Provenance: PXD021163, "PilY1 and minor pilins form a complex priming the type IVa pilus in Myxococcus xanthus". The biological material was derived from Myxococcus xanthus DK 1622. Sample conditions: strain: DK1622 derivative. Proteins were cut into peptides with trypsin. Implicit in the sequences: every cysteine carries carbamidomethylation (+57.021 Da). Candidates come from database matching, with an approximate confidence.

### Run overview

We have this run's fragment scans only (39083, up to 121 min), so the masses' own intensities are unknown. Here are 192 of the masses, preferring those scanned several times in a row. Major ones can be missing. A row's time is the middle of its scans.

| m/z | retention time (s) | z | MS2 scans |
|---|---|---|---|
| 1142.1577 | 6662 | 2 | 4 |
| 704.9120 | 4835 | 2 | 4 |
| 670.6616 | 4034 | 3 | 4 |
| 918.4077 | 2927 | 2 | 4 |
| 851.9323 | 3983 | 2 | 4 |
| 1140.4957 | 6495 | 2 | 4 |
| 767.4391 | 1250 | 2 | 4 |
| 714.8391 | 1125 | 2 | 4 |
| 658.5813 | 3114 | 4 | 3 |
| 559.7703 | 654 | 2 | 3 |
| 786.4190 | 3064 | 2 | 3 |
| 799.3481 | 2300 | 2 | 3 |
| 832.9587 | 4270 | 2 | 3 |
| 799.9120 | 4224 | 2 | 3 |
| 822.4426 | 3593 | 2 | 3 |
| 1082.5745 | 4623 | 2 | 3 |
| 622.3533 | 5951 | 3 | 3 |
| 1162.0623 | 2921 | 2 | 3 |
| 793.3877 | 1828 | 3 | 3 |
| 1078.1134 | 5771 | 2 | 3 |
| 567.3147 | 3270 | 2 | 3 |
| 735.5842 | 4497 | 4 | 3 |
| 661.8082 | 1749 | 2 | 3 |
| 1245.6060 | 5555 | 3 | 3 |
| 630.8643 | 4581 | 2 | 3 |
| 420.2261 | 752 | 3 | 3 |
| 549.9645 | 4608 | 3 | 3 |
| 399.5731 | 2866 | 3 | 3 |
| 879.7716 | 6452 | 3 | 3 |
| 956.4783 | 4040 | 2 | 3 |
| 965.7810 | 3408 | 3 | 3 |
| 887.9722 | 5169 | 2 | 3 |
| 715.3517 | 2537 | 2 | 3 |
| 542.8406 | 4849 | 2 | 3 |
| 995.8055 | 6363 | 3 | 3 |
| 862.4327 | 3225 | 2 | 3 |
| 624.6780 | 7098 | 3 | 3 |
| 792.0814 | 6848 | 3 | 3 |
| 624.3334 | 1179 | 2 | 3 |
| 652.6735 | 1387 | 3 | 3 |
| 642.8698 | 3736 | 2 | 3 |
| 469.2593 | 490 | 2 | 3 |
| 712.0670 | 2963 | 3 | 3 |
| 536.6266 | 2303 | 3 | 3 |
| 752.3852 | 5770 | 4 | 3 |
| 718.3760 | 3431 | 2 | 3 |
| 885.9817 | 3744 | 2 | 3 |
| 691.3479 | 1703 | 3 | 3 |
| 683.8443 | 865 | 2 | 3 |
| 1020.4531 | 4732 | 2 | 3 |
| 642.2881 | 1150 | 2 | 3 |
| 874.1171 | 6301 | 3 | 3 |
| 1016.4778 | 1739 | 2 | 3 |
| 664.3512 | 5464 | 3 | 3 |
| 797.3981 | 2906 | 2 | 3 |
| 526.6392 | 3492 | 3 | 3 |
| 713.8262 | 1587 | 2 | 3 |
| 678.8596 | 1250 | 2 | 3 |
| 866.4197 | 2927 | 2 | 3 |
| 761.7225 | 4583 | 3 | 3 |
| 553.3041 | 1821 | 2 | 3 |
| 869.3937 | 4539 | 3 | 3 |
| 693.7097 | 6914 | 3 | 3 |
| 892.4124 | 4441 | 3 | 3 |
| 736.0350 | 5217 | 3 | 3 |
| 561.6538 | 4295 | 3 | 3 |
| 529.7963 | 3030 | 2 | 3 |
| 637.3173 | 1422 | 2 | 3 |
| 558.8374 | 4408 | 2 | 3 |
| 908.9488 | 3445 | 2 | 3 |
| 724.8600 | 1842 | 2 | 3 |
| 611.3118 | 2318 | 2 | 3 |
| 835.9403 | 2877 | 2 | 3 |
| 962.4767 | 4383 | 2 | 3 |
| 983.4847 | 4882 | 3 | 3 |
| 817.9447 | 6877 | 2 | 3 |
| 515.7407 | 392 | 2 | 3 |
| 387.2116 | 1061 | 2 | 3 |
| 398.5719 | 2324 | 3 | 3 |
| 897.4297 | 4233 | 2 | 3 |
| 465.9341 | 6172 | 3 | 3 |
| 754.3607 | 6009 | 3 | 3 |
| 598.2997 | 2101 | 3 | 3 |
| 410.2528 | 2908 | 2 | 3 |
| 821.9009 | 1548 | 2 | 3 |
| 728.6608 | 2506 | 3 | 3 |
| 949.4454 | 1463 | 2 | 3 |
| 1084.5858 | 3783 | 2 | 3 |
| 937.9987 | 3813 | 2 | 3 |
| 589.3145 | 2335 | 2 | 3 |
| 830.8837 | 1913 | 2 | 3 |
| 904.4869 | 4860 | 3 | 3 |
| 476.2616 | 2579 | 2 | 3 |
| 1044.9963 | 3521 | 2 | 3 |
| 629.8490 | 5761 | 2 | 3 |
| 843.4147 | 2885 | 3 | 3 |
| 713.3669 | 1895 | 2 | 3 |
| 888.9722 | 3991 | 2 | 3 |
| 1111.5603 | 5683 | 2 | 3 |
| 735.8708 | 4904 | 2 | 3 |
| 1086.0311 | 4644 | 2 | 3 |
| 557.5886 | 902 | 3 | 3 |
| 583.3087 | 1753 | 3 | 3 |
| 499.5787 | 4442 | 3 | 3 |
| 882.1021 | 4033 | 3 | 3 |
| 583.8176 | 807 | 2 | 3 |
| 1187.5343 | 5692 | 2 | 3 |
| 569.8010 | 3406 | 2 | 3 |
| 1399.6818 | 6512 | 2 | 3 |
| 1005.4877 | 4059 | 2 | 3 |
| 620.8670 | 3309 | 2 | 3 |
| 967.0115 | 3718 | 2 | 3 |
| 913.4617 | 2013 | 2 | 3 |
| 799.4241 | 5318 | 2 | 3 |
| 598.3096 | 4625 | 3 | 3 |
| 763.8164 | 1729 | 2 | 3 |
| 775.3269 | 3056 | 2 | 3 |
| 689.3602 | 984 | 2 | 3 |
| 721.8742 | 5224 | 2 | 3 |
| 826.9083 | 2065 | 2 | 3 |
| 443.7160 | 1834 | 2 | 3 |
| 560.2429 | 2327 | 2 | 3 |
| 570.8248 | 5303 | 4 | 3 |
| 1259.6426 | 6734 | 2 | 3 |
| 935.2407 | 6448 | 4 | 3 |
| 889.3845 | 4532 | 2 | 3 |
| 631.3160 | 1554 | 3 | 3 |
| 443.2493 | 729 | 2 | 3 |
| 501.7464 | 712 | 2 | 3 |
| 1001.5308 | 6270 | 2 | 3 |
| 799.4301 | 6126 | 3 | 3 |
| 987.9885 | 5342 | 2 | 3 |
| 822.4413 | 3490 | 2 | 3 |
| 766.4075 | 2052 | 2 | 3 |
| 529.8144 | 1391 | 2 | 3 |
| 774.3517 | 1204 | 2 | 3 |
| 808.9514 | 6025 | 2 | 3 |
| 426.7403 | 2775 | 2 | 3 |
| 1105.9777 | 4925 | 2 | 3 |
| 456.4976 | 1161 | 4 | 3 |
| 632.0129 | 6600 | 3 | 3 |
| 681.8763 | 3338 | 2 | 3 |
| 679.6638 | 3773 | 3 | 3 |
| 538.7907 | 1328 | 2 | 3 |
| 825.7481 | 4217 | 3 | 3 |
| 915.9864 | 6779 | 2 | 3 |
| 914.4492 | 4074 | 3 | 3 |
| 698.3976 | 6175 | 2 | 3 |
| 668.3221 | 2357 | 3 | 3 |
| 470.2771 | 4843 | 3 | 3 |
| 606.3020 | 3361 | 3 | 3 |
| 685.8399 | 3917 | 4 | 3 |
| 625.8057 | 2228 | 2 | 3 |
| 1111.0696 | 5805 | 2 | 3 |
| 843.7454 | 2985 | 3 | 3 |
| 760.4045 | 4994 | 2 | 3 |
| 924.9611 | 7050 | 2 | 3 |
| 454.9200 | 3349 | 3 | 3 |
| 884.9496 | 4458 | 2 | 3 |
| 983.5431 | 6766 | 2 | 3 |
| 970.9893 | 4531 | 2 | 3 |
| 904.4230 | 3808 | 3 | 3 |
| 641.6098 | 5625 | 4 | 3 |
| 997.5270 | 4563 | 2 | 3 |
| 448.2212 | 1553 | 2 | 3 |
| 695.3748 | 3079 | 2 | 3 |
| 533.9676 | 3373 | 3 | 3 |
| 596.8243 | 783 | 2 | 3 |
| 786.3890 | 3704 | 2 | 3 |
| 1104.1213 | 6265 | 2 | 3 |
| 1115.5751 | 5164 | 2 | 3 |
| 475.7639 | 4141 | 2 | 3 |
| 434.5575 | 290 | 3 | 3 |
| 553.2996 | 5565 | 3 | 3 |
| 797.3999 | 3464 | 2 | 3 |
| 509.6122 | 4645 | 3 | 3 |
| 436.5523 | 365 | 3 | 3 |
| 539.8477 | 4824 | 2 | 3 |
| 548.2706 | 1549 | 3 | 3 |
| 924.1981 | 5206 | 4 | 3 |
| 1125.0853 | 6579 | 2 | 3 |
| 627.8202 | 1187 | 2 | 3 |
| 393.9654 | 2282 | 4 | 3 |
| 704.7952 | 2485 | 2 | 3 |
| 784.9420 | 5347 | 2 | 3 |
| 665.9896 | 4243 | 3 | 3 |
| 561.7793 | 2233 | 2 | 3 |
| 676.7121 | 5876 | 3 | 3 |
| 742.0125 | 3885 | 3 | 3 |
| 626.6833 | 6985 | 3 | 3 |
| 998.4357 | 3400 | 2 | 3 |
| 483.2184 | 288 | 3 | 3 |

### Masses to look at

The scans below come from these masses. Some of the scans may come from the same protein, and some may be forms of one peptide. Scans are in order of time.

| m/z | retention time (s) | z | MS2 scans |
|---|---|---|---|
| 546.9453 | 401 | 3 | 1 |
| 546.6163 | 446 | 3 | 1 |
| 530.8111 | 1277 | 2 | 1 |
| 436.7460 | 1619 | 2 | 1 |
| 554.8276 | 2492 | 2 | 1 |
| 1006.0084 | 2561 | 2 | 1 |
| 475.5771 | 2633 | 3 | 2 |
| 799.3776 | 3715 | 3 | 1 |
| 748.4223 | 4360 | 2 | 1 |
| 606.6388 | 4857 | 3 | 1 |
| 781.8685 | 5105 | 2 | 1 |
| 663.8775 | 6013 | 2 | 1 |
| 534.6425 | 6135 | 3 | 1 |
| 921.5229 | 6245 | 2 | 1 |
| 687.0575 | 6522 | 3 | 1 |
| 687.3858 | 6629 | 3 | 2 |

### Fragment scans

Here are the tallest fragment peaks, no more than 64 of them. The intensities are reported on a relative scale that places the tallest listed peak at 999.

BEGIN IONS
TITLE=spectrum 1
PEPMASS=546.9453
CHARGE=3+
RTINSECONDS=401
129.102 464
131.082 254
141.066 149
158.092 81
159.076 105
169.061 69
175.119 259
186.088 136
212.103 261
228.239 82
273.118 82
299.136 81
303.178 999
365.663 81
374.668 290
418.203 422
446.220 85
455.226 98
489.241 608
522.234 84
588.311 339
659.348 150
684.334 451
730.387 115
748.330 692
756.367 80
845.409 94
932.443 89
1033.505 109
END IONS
Peak identities:
- 175.119: y1
- 303.178: y3
- 418.203: y4
- 489.241: y5
- 588.311: y6
- 659.348: y7
- 730.387: y8
- 845.409: y9
- 932.443: y10
- 455.226: b9 2+
- 158.092: y1-NH3
- 446.220: b9-H2O 2+
Call: KPAATHTSDAAVAN(+0.98)AGR
Estimated probability: 0.99
Source protein: Response regulator (MXAN_2050, Q1DAP4)

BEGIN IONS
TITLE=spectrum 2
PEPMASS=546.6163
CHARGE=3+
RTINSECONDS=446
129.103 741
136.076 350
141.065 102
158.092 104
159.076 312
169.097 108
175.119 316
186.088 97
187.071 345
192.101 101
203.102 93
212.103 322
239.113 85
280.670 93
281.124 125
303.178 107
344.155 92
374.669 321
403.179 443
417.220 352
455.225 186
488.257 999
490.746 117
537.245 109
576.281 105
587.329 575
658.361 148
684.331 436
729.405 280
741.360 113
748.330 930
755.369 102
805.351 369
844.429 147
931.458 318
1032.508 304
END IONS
Compared with scan 1, the neutral mass is about 0.99 Da lighter. The peaks in common include scan 1's b9 2+, y1 and y3. Moved by the same mass: scan 1's y4 to 417.220, y5 to 488.257, y6 to 587.329, y7 to 658.361, y8 to 729.405.
Peak identities:
- 175.119: y1
- 303.178: y3
- 417.220: y4
- 488.257: y5
- 587.329: y6
- 658.361: y7
- 729.405: y8
- 844.429: y9
- 931.458: y10
- 1032.508: y11
- 755.369: y16 2+
- 455.225: b9 2+
- 490.746: b10 2+
- 158.092: y1-NH3
- 576.281: y12-H2O 2+
- 159.076: int(DA-CO)
- 169.097: int(PA)
- 186.088: int(AN)
- 187.071: int(DA)
- 239.113: int(TH)
Call: KPAATHTSDAAVANAGR
Estimated probability: 0.99
Source protein: Response regulator (MXAN_2050, Q1DAP4)

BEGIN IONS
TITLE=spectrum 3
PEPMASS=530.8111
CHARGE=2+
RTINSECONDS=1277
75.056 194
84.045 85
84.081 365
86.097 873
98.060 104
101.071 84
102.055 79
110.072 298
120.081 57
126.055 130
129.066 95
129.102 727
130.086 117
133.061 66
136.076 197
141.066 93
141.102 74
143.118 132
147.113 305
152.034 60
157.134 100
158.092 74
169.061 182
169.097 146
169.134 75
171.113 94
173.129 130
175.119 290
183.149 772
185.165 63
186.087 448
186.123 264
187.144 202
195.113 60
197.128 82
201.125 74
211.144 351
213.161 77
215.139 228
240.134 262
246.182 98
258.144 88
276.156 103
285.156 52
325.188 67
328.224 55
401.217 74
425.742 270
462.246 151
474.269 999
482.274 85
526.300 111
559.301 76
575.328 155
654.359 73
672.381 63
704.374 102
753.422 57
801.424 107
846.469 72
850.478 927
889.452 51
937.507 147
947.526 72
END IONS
Peak identities:
- 147.113: y1
- 276.156: y2
- 526.300: y4
- 654.359: y5
- 753.422: y6
- 850.478: y7
- 425.742: y7 2+
- 947.526: y8
- 474.269: y8 2+
- 211.144: b2
- 672.381: b6
- 129.102: y1-H2O
- 130.086: y1-NH3
- 258.144: y2-H2O
- 183.149: a2
- 169.134: int(PV-CO)
- 195.113: int(PP)
- 197.128: int(PV)
- 325.188: int(PVQ)
- 462.246: int(PVQH)
- 559.301: int(PPVQH)
- 575.328: int(PVQHI)
- 704.374: int(PVQHIE)
- 84.045: immonium E-H2O
- 84.081: immonium K-NH3
- 86.097: immonium L/I
- 101.071: immonium Q
- 102.055: immonium E
- 110.072: immonium H
Call: LPPVQHIEK
Estimated probability: 0.99
Source protein: Elongation factor 4 (lepA, Q1D6M1)

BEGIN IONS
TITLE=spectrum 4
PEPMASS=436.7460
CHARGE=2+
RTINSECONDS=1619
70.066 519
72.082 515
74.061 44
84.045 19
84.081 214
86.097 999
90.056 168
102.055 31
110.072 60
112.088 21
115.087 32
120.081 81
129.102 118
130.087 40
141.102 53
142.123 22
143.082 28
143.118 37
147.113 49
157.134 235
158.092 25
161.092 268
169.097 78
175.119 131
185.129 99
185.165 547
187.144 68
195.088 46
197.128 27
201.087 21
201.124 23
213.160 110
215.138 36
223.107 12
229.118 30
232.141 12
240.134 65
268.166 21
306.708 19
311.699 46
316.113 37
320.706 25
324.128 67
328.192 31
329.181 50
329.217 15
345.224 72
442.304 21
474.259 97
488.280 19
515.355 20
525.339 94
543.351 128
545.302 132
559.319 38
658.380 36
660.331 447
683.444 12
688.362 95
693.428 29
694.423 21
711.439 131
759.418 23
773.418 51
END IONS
Peak identities:
- 175.119: y1
- 232.141: y2
- 345.224: y3
- 545.302: y5
- 660.331: y6
- 773.418: y7
- 213.160: b2
- 158.092: y1-NH3
- 185.165: a2
- 201.087: int(AE)
- 201.124: int(ID-CO)
- 229.118: int(ID)
- 316.113: int(DAE)
- 72.082: immonium V
- 84.045: immonium E-H2O
- 86.097: immonium L/I
- 102.055: immonium E
- 112.088: immonium R-NH3
Call: VIDAELGR
Estimated probability: 0.99
Source protein: Response regulator (MXAN_2050, Q1DAP4)
Likely co-fragmented peptide: KVTLTPAAA (2+), giving y1 90.056, y2 161.092, y4 329.181, b3 329.217, b4 442.304, b5 543.351, b7 711.439

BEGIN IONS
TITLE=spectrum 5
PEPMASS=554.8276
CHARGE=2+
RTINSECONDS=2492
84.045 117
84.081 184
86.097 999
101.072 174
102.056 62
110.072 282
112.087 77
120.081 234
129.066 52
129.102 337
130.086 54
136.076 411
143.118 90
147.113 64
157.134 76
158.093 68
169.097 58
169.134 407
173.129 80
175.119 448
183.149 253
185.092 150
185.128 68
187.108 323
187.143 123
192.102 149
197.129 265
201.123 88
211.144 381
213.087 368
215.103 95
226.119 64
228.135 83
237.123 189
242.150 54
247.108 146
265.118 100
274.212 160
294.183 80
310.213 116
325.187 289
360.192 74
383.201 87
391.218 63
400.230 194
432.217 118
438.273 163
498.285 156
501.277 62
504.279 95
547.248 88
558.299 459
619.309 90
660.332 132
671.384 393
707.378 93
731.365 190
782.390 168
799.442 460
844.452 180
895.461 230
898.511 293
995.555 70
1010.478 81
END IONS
Peak identities:
- 175.119: y1
- 400.230: y3
- 501.277: y4
- 558.299: y5
- 671.384: y6
- 799.442: y7
- 898.511: y8
- 995.555: y9
- 498.285: y9 2+
- 211.144: b2
- 310.213: b3
- 438.273: b4
- 158.093: y1-NH3
- 383.201: y3-NH3
- 391.218: y7-H2O 2+
- 183.149: a2
- 325.187: int(PVQ)
- 84.045: immonium Q-NH3
- 86.097: immonium L/I
- 101.072: immonium Q
- 112.087: immonium R-NH3
Call: LPVQLGTPQR
Estimated probability: 0.99
Source protein: diacylglycerol O-acyltransferase (MXAN_1127, Q1DD86)

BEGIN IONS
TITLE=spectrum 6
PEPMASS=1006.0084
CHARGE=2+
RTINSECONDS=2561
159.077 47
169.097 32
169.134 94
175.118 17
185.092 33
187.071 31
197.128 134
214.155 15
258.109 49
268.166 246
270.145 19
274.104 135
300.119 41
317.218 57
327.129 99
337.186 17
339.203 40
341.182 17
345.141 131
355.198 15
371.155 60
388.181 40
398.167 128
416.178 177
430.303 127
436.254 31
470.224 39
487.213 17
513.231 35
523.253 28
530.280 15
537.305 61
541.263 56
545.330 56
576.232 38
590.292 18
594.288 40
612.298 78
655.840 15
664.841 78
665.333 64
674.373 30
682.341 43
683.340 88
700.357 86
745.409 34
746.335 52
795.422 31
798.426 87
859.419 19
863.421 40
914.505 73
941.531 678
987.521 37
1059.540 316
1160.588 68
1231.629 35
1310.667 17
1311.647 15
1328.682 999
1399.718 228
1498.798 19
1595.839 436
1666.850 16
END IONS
Peak identities:
- 175.118: y1
- 590.292: y5
- 863.421: y8
- 1059.540: y10
- 530.280: y10 2+
- 1160.588: y11
- 1231.629: y12
- 1328.682: y13
- 664.841: y13 2+
- 1399.718: y14
- 700.357: y14 2+
- 1498.798: y15
- 1595.839: y16
- 798.426: y16 2+
- 1666.850: y17
- 159.077: b2
- 274.104: b3
- 345.141: b4
- 416.178: b5
- 513.231: b6
- 612.298: b7
- 683.340: b8
- 1310.667: y13-H2O
- 1311.647: y13-NH3
- 655.840: y13-H2O 2+
- 327.129: b4-H2O
- 398.167: b5-H2O
- 594.288: b7-H2O
- 665.333: b8-H2O
- 388.181: a5
- 169.097: int(AP)
- 169.134: int(PV-CO)
- 187.071: int(AD)
- 197.128: int(PV)
- 258.109: int(ADA)
- 268.166: int(APV)
- 270.145: int(PAT)
- 339.203: int(AAPV)
- 341.182: int(APAT)
- 436.254: int(PVAPA)
- 537.305: int(PVAPAT)
Call: SADAAPVAPATPVSSVQSAER
Estimated probability: 0.99
Source protein: Response regulator (MXAN_2050, Q1DAP4)

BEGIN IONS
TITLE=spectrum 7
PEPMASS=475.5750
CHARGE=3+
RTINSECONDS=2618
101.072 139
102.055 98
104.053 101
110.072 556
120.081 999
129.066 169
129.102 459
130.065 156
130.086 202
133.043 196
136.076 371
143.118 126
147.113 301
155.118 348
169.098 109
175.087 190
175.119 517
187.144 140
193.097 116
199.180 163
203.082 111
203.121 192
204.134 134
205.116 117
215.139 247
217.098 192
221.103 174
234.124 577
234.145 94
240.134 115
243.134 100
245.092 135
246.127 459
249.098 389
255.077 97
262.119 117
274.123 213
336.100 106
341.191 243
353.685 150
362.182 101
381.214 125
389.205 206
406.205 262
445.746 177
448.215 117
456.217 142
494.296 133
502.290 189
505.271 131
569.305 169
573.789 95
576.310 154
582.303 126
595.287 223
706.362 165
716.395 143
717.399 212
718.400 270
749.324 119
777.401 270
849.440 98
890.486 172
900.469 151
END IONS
Peak identities:
- 147.113: y1
- 204.134: y2
- 341.191: y3
- 456.217: y4
- 569.305: y5
- 706.362: y6
- 353.685: y6 2+
- 777.401: y7
- 389.205: y7 2+
- 890.486: y8
- 445.746: y8 2+
- 502.290: y9 2+
- 582.303: y10 2+
- 262.119: b2
- 129.102: y1-H2O
- 130.086: y1-NH3
- 573.789: y10-NH3 2+
- 245.092: b2-NH3
- 234.124: a2
- 110.072: immonium H
- 120.081: immonium F
- 133.043: immonium C(cam)
Call: NFCIIAHIDHGK
Estimated probability: 0.99
Source protein: Elongation factor 4 (lepA, Q1D6M1)

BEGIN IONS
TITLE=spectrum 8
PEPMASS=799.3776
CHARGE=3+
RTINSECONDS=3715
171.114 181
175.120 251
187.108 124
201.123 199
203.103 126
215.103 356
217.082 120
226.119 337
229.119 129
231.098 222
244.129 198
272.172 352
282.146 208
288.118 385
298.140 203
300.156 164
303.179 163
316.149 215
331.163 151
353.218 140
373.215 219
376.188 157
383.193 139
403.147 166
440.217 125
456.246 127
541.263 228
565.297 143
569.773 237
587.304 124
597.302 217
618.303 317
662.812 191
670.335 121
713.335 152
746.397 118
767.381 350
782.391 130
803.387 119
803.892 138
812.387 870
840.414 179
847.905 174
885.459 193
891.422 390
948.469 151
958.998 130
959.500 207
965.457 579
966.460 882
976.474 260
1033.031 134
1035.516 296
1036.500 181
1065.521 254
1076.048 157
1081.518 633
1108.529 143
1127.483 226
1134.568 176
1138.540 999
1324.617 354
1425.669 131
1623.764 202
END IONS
Peak identities:
- 175.120: y1
- 272.172: y2
- 373.215: y3
- 840.414: y7
- 1081.518: y10
- 541.263: y10 2+
- 1138.540: y11
- 569.773: y11 2+
- 1324.617: y12
- 662.812: y12 2+
- 1425.669: y13
- 713.335: y13 2+
- 1623.764: y15
- 812.387: y15 2+
- 847.905: y16 2+
- 891.422: y17 2+
- 976.474: y19 2+
- 215.103: b2
- 316.149: b3
- 383.193: y6-H2O 2+
- 966.460: y9-H2O
- 803.387: y15-H2O 2+
- 298.140: b3-H2O
- 187.108: a2
- 171.114: int(GI)
- 201.123: int(IS)
- 203.103: int(TT)
- 217.082: int(DT)
- 231.098: int(TE)
- 282.146: int(EGI-H2O)
- 288.118: int(TEG)
- 300.156: int(EGI)
- 403.147: int(DTEG)
- 803.892: y15-H2O 2+ M+1
Call: VDTEGISAPTTWGPGSGWSHTPR
Estimated probability: 0.99
Source protein: Response regulator (MXAN_2050, Q1DAP4)

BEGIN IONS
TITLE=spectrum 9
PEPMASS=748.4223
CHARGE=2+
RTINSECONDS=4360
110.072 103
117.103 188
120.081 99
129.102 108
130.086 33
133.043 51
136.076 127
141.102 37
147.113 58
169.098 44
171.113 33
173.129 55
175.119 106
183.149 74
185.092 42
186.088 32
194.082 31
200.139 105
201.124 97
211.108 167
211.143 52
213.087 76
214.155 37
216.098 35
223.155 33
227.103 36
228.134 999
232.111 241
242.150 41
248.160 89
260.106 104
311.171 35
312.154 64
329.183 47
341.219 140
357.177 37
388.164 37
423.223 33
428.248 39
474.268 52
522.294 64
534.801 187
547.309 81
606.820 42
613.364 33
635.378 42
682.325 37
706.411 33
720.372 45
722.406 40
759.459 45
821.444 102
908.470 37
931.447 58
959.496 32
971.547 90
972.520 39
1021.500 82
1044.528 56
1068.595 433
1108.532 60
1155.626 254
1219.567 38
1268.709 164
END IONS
Peak identities:
- 147.113: y1
- 248.160: y2
- 547.309: y5
- 759.459: y7
- 971.547: y9
- 1068.595: y10
- 534.801: y10 2+
- 1155.626: y11
- 1268.709: y12
- 228.134: b2
- 341.219: b3
- 428.248: b4
- 129.102: y1-H2O
- 130.086: y1-NH3
- 211.108: b2-NH3
- 200.139: a2
- 173.129: int(IS-CO)
- 185.092: int(SP)
- 201.124: int(IS)
- 213.087: int(PD)
- 214.155: int(QI-CO)
- 242.150: int(QI)
- 311.171: int(QIS-H2O)
- 329.183: int(QIS)
- 423.223: int(PPDL)
- 522.294: int(PPDLV)
- 635.378: int(PPDLVL)
Call: VQISPPDLVLADTK
Estimated probability: 0.99
Source protein: Response regulator (MXAN_2050, Q1DAP4)

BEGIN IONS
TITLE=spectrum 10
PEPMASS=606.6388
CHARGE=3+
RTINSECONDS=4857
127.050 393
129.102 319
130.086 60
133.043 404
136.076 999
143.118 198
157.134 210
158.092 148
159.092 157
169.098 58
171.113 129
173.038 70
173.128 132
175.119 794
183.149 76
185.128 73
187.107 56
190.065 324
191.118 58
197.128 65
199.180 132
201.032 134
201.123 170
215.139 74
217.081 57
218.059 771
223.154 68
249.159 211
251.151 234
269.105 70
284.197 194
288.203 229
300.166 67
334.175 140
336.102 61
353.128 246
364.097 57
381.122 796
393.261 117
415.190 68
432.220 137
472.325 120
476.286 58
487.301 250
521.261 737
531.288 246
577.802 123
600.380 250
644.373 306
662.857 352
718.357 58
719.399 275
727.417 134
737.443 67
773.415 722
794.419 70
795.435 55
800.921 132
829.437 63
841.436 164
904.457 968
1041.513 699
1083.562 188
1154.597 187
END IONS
Peak identities:
- 175.119: y1
- 432.220: y3
- 531.288: y4
- 644.373: y5
- 773.415: y6
- 904.457: y7
- 1041.513: y8
- 521.261: y8 2+
- 1154.597: y9
- 577.802: y9 2+
- 662.857: y11 2+
- 719.399: y12 2+
- 829.437: y14 2+
- 218.059: b2
- 381.122: b3
- 158.092: y1-NH3
- 415.190: y3-NH3
- 133.043: a1
- 190.065: a2
- 353.128: a3
- 143.118: int(LG-CO)
- 171.113: int(LG)
- 223.154: int(LH-CO)
- 251.151: int(LH)
- 269.105: int(HM)
- 284.197: int(LGL)
- 334.175: int(GYL)
- 136.076: immonium Y
Call: CGYLGLLHMEIVQER
Estimated probability: 0.99
Source protein: Elongation factor 4 (lepA, Q1D6M1)

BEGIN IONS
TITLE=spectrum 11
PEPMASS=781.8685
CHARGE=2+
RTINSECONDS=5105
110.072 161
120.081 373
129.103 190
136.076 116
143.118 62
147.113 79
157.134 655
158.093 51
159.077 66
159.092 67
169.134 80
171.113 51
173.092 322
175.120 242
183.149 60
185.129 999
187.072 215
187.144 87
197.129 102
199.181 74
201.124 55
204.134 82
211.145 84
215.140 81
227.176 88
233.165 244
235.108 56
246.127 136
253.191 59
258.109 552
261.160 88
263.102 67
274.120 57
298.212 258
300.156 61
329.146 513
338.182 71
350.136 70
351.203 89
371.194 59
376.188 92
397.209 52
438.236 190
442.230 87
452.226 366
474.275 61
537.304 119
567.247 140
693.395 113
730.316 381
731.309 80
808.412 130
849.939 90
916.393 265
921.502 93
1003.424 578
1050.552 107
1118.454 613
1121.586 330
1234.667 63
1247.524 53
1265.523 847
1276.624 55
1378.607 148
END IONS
Peak identities:
- 175.120: y1
- 338.182: y2
- 452.226: y3
- 567.247: y4
- 730.316: y5
- 916.393: y6
- 1003.424: y7
- 1118.454: y8
- 1265.523: y9
- 1378.607: y10
- 185.129: b2
- 298.212: b3
- 158.093: y1-NH3
- 157.134: a2
- 199.181: int(LI-CO)
- 227.176: int(LI)
- 233.165: int(IF-CO)
- 235.108: int(FD-CO)
- 261.160: int(IF)
- 263.102: int(FD)
- 274.120: int(SW)
- 350.136: int(FDS)
- 376.188: int(IFD)
- 120.081: immonium F
- 136.076: immonium Y
- 159.092: immonium W
Call: ALIFDSWYDNYR
Estimated probability: 0.99
Source protein: Elongation factor 4 (lepA, Q1D6M1)
Likely co-fragmented peptide: DAAAIAEIDGVVSFGK (2+), giving y1 147.113, b2 187.072, y2 204.134, b3 258.109, b4 329.146, y3 351.203, y4 438.236, b5 442.230, y5 537.304, y7 693.395, y9 921.502, y10 1050.552, y11 1121.586, y12 1234.667

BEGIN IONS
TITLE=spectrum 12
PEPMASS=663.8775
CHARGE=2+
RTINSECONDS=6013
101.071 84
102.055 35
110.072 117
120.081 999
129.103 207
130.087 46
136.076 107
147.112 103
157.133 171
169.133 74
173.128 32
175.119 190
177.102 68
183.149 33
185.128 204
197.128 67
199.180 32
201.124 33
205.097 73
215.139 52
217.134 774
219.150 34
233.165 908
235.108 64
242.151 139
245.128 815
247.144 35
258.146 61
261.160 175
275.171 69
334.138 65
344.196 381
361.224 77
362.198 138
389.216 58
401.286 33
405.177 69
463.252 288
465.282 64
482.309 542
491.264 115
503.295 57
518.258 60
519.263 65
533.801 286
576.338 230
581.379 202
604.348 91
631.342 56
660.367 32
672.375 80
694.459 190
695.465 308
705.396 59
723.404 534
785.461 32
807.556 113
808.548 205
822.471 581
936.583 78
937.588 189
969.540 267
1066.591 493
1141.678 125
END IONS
Peak identities:
- 147.112: y1
- 275.171: y2
- 463.252: y4
- 576.338: y5
- 723.404: y6
- 822.471: y7
- 969.540: y8
- 1066.591: y9
- 533.801: y9 2+
- 261.160: b2
- 604.348: b5
- 129.103: y1-H2O
- 130.087: y1-NH3
- 258.146: y2-NH3
- 344.196: y3-H2O
- 705.396: y6-H2O
- 233.165: a2
- 197.128: int(LT-H2O)
- 215.139: int(LT)
- 217.134: int(PF-CO)
- 219.150: int(FV-CO)
- 245.128: int(PF)
- 247.144: int(FV)
- 491.264: int(PFVF)
- 101.071: immonium Q
- 120.081: immonium F
Call: FIPFVFLTSQK
Estimated probability: 0.99
Source protein: Response regulator (MXAN_2050, Q1DAP4)
Likely co-fragmented peptide: LAGFEILVPPLR (2+), giving y1 175.119, b2 185.128, b3 242.151, b4 389.216, y4 482.309, b5 518.258, y5 581.379, b6 631.342, y6 694.459, y8 936.583

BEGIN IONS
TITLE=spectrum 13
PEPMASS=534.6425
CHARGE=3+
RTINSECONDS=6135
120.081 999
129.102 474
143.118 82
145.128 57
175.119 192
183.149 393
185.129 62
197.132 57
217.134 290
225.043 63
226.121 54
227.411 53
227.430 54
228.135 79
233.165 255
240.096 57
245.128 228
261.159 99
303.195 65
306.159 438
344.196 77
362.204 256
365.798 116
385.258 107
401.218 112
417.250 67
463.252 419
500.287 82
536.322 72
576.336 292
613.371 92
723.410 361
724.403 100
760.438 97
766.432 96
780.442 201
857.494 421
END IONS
Relative to scan 12, the neutral mass is about 275.17 Da heavier. Recurring here: scan 12's y4, y5 and y6. Moved by the same mass: that scan's b2 to 536.322 (b4 here).
Peak identities:
- 362.204: y3
- 463.252: y4
- 576.336: y5
- 723.410: y6
- 536.322: b4
- 780.442: b6
- 129.102: y1-H2O
- 344.196: y3-H2O
- 120.081: immonium F
Call: FKFIPFVFLTSQK
Estimated probability: 0.99
Source protein: Response regulator (MXAN_2050, Q1DAP4)

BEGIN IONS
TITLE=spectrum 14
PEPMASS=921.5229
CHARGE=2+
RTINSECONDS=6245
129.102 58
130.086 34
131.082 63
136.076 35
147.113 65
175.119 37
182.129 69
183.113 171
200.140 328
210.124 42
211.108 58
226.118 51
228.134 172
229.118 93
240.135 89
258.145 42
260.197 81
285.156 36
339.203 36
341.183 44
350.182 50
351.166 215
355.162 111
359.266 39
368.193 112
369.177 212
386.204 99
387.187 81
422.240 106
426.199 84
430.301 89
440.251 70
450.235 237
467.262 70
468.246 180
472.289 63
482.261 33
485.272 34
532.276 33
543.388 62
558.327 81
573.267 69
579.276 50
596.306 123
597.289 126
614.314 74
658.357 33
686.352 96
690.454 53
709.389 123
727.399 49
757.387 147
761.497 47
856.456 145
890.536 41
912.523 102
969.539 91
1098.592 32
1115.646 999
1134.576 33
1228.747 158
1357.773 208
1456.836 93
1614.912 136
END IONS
Peak identities:
- 147.113: y1
- 260.197: y2
- 359.266: y3
- 430.301: y4
- 543.388: y5
- 690.454: y6
- 761.497: y7
- 890.536: y8
- 1115.646: y10
- 558.327: y10 2+
- 1357.773: y12
- 1456.836: y13
- 1614.912: y15
- 228.134: b2
- 285.156: b3
- 386.204: b4
- 485.272: b5
- 614.314: b6
- 727.399: b7
- 129.102: y1-H2O
- 130.086: y1-NH3
- 210.124: b2-H2O
- 211.108: b2-NH3
- 368.193: b4-H2O
- 369.177: b4-NH3
- 467.262: b5-H2O
- 468.246: b5-NH3
- 596.306: b6-H2O
- 597.289: b6-NH3
- 709.389: b7-H2O
- 1134.576: b11-H2O
- 200.140: a2
- 912.523: precursor-H2O 2+
- 226.118: int(PQ)
- 229.118: int(VE)
- 240.135: int(VGT-H2O)
- 258.145: int(VGT)
- 339.203: int(IPQ)
- 355.162: int(PQE)
- 387.187: int(GTVE)
- 426.199: int(PQEA)
- 573.267: int(PQEAF)
- 686.352: int(PQEAFL)
Call: QVGTVEIPQEAFLAVLK
Estimated probability: 0.99
Source protein: Elongation factor 4 (lepA, Q1D6M1)

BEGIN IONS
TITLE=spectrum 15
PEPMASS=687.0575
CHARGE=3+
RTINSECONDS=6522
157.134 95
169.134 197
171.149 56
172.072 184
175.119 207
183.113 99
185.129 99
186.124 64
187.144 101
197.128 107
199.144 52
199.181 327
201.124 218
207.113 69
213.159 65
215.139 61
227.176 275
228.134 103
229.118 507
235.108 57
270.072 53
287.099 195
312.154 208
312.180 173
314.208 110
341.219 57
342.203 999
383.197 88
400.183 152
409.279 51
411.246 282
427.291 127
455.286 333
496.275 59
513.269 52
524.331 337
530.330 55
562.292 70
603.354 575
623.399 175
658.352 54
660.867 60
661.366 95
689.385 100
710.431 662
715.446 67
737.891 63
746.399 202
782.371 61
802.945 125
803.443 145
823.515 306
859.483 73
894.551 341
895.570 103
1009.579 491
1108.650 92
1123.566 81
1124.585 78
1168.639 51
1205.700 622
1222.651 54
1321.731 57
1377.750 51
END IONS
Peak identities:
- 175.119: y1
- 312.180: y2
- 411.246: y3
- 524.331: y4
- 623.399: y5
- 710.431: y6
- 823.515: y7
- 894.551: y8
- 1009.579: y9
- 1108.650: y10
- 1205.700: y11
- 603.354: y11 2+
- 660.867: y12 2+
- 1377.750: y13
- 689.385: y13 2+
- 746.399: y14 2+
- 802.945: y15 2+
- 859.483: y16 2+
- 229.118: b2
- 342.203: b3
- 455.286: b4
- 737.891: y14-NH3 2+
- 201.124: a2
- 314.208: a3
- 427.291: a4
- 157.134: int(AL-CO)
- 169.134: int(PV-CO)
- 172.072: int(NG)
- 185.129: int(AL)
- 197.128: int(PV)
- 199.181: int(IL-CO)
- 213.159: int(VI)
- 227.176: int(IL)
- 228.134: int(IN)
- 287.099: int(NGD)
- 312.154: int(DPV)
- 341.219: int(LIN)
- 400.183: int(INGD)
- 496.275: int(PVDAL)
- 661.366: y12 2+ M+1
- 803.443: y15 2+ M+1
Call: LDILINGDPVDALSVIVHR
Estimated probability: 0.99
Source protein: Elongation factor 4 (lepA, Q1D6M1)

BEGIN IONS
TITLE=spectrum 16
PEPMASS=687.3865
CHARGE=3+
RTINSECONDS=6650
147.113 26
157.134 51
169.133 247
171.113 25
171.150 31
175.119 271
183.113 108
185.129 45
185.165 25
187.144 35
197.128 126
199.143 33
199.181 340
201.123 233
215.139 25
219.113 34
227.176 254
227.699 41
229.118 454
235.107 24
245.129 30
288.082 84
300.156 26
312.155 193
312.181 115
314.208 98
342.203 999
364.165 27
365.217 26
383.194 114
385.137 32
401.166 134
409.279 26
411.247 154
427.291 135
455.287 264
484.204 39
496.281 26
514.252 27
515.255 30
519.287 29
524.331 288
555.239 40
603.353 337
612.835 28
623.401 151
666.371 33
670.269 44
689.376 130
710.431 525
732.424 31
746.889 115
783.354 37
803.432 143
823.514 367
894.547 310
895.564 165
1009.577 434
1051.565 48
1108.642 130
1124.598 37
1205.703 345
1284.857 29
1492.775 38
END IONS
Against scan 15, this peptide measures about 0.99 Da heavier. The peaks in common include that scan's y6, y7, y8, y9, y10, y11, y11 2+ and y13 2+. Moved by the same mass, divided by the ion's charge: that scan's y14 2+ to 746.889, y15 2+ to 803.432.
Peak identities:
- 175.119: y1
- 312.181: y2
- 411.247: y3
- 524.331: y4
- 623.401: y5
- 710.431: y6
- 823.514: y7
- 894.547: y8
- 1009.577: y9
- 1108.642: y10
- 1205.703: y11
- 603.353: y11 2+
- 689.376: y13 2+
- 1492.775: y14
- 746.889: y14 2+
- 803.432: y15 2+
- 229.118: b2
- 342.203: b3
- 455.287: b4
- 1051.565: b10
- 496.281: y9-H2O 2+
- 666.371: b6-NH3
- 201.123: a2
- 314.208: a3
- 427.291: a4
- 157.134: int(AL-CO)
- 169.133: int(PV-CO)
- 185.129: int(AL)
- 197.128: int(PV)
- 199.181: int(IL-CO)
- 227.176: int(IL)
- 288.082: int(N(+0.98)GD)
- 300.156: int(DAL)
- 312.155: int(DPV)
- 383.194: int(PVDA)
- 385.137: int(N(+0.98)GDP)
- 401.166: int(IN(+0.98)GD)
Call: LDILIN(+0.98)GDPVDALSVIVHR
Estimated probability: 0.99
Source protein: Elongation factor 4 (lepA, Q1D6M1)

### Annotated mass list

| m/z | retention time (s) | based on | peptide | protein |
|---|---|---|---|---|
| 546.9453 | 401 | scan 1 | KPAATHTSDAAVAN(+0.98)AGR | Response regulator (Q1DAP4) |
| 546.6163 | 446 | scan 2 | KPAATHTSDAAVANAGR | Response regulator (Q1DAP4) |
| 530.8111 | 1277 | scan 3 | LPPVQHIEK | lepA |
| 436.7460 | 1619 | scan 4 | VIDAELGR | Response regulator (Q1DAP4) |
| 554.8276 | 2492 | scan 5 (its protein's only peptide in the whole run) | LPVQLGTPQR | diacylglycerol O-acyltransferase (Q1DD86) (rests on one peptide) |
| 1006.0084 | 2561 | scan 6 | SADAAPVAPATPVSSVQSAER | Response regulator (Q1DAP4) |
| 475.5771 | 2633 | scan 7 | NFCIIAHIDHGK | lepA |
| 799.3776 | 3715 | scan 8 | VDTEGISAPTTWGPGSGWSHTPR | Response regulator (Q1DAP4) |
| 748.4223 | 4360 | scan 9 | VQISPPDLVLADTK | Response regulator (Q1DAP4) |
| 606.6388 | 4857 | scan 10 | CGYLGLLHMEIVQER | lepA |
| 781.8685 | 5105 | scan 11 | ALIFDSWYDNYR | lepA |
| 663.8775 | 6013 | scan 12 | FIPFVFLTSQK | Response regulator (Q1DAP4) |
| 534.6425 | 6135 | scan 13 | FKFIPFVFLTSQK | Response regulator (Q1DAP4) |
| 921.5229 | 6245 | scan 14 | QVGTVEIPQEAFLAVLK | lepA |
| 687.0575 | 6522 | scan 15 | LDILINGDPVDALSVIVHR | lepA |
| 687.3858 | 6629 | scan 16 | LDILIN(+0.98)GDPVDALSVIVHR | lepA |

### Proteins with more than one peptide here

- Scans 1, 2, 4, 6, 8, 9, 12 and 13: 7 peptides of Response regulator (MXAN_2050, Q1DAP4). These scans cover residues 43-56, 75-87, 181-188, 469-491 and 655-692 of its 927 residues.
- Scans 3, 7, 10, 11, 14, 15 and 16: 6 peptides of Elongation factor 4 (lepA, Q1D6M1). These scans cover residues 10-21, 197-208, 344-358, 394-402, 490-508 and 584-600 of its 603 residues.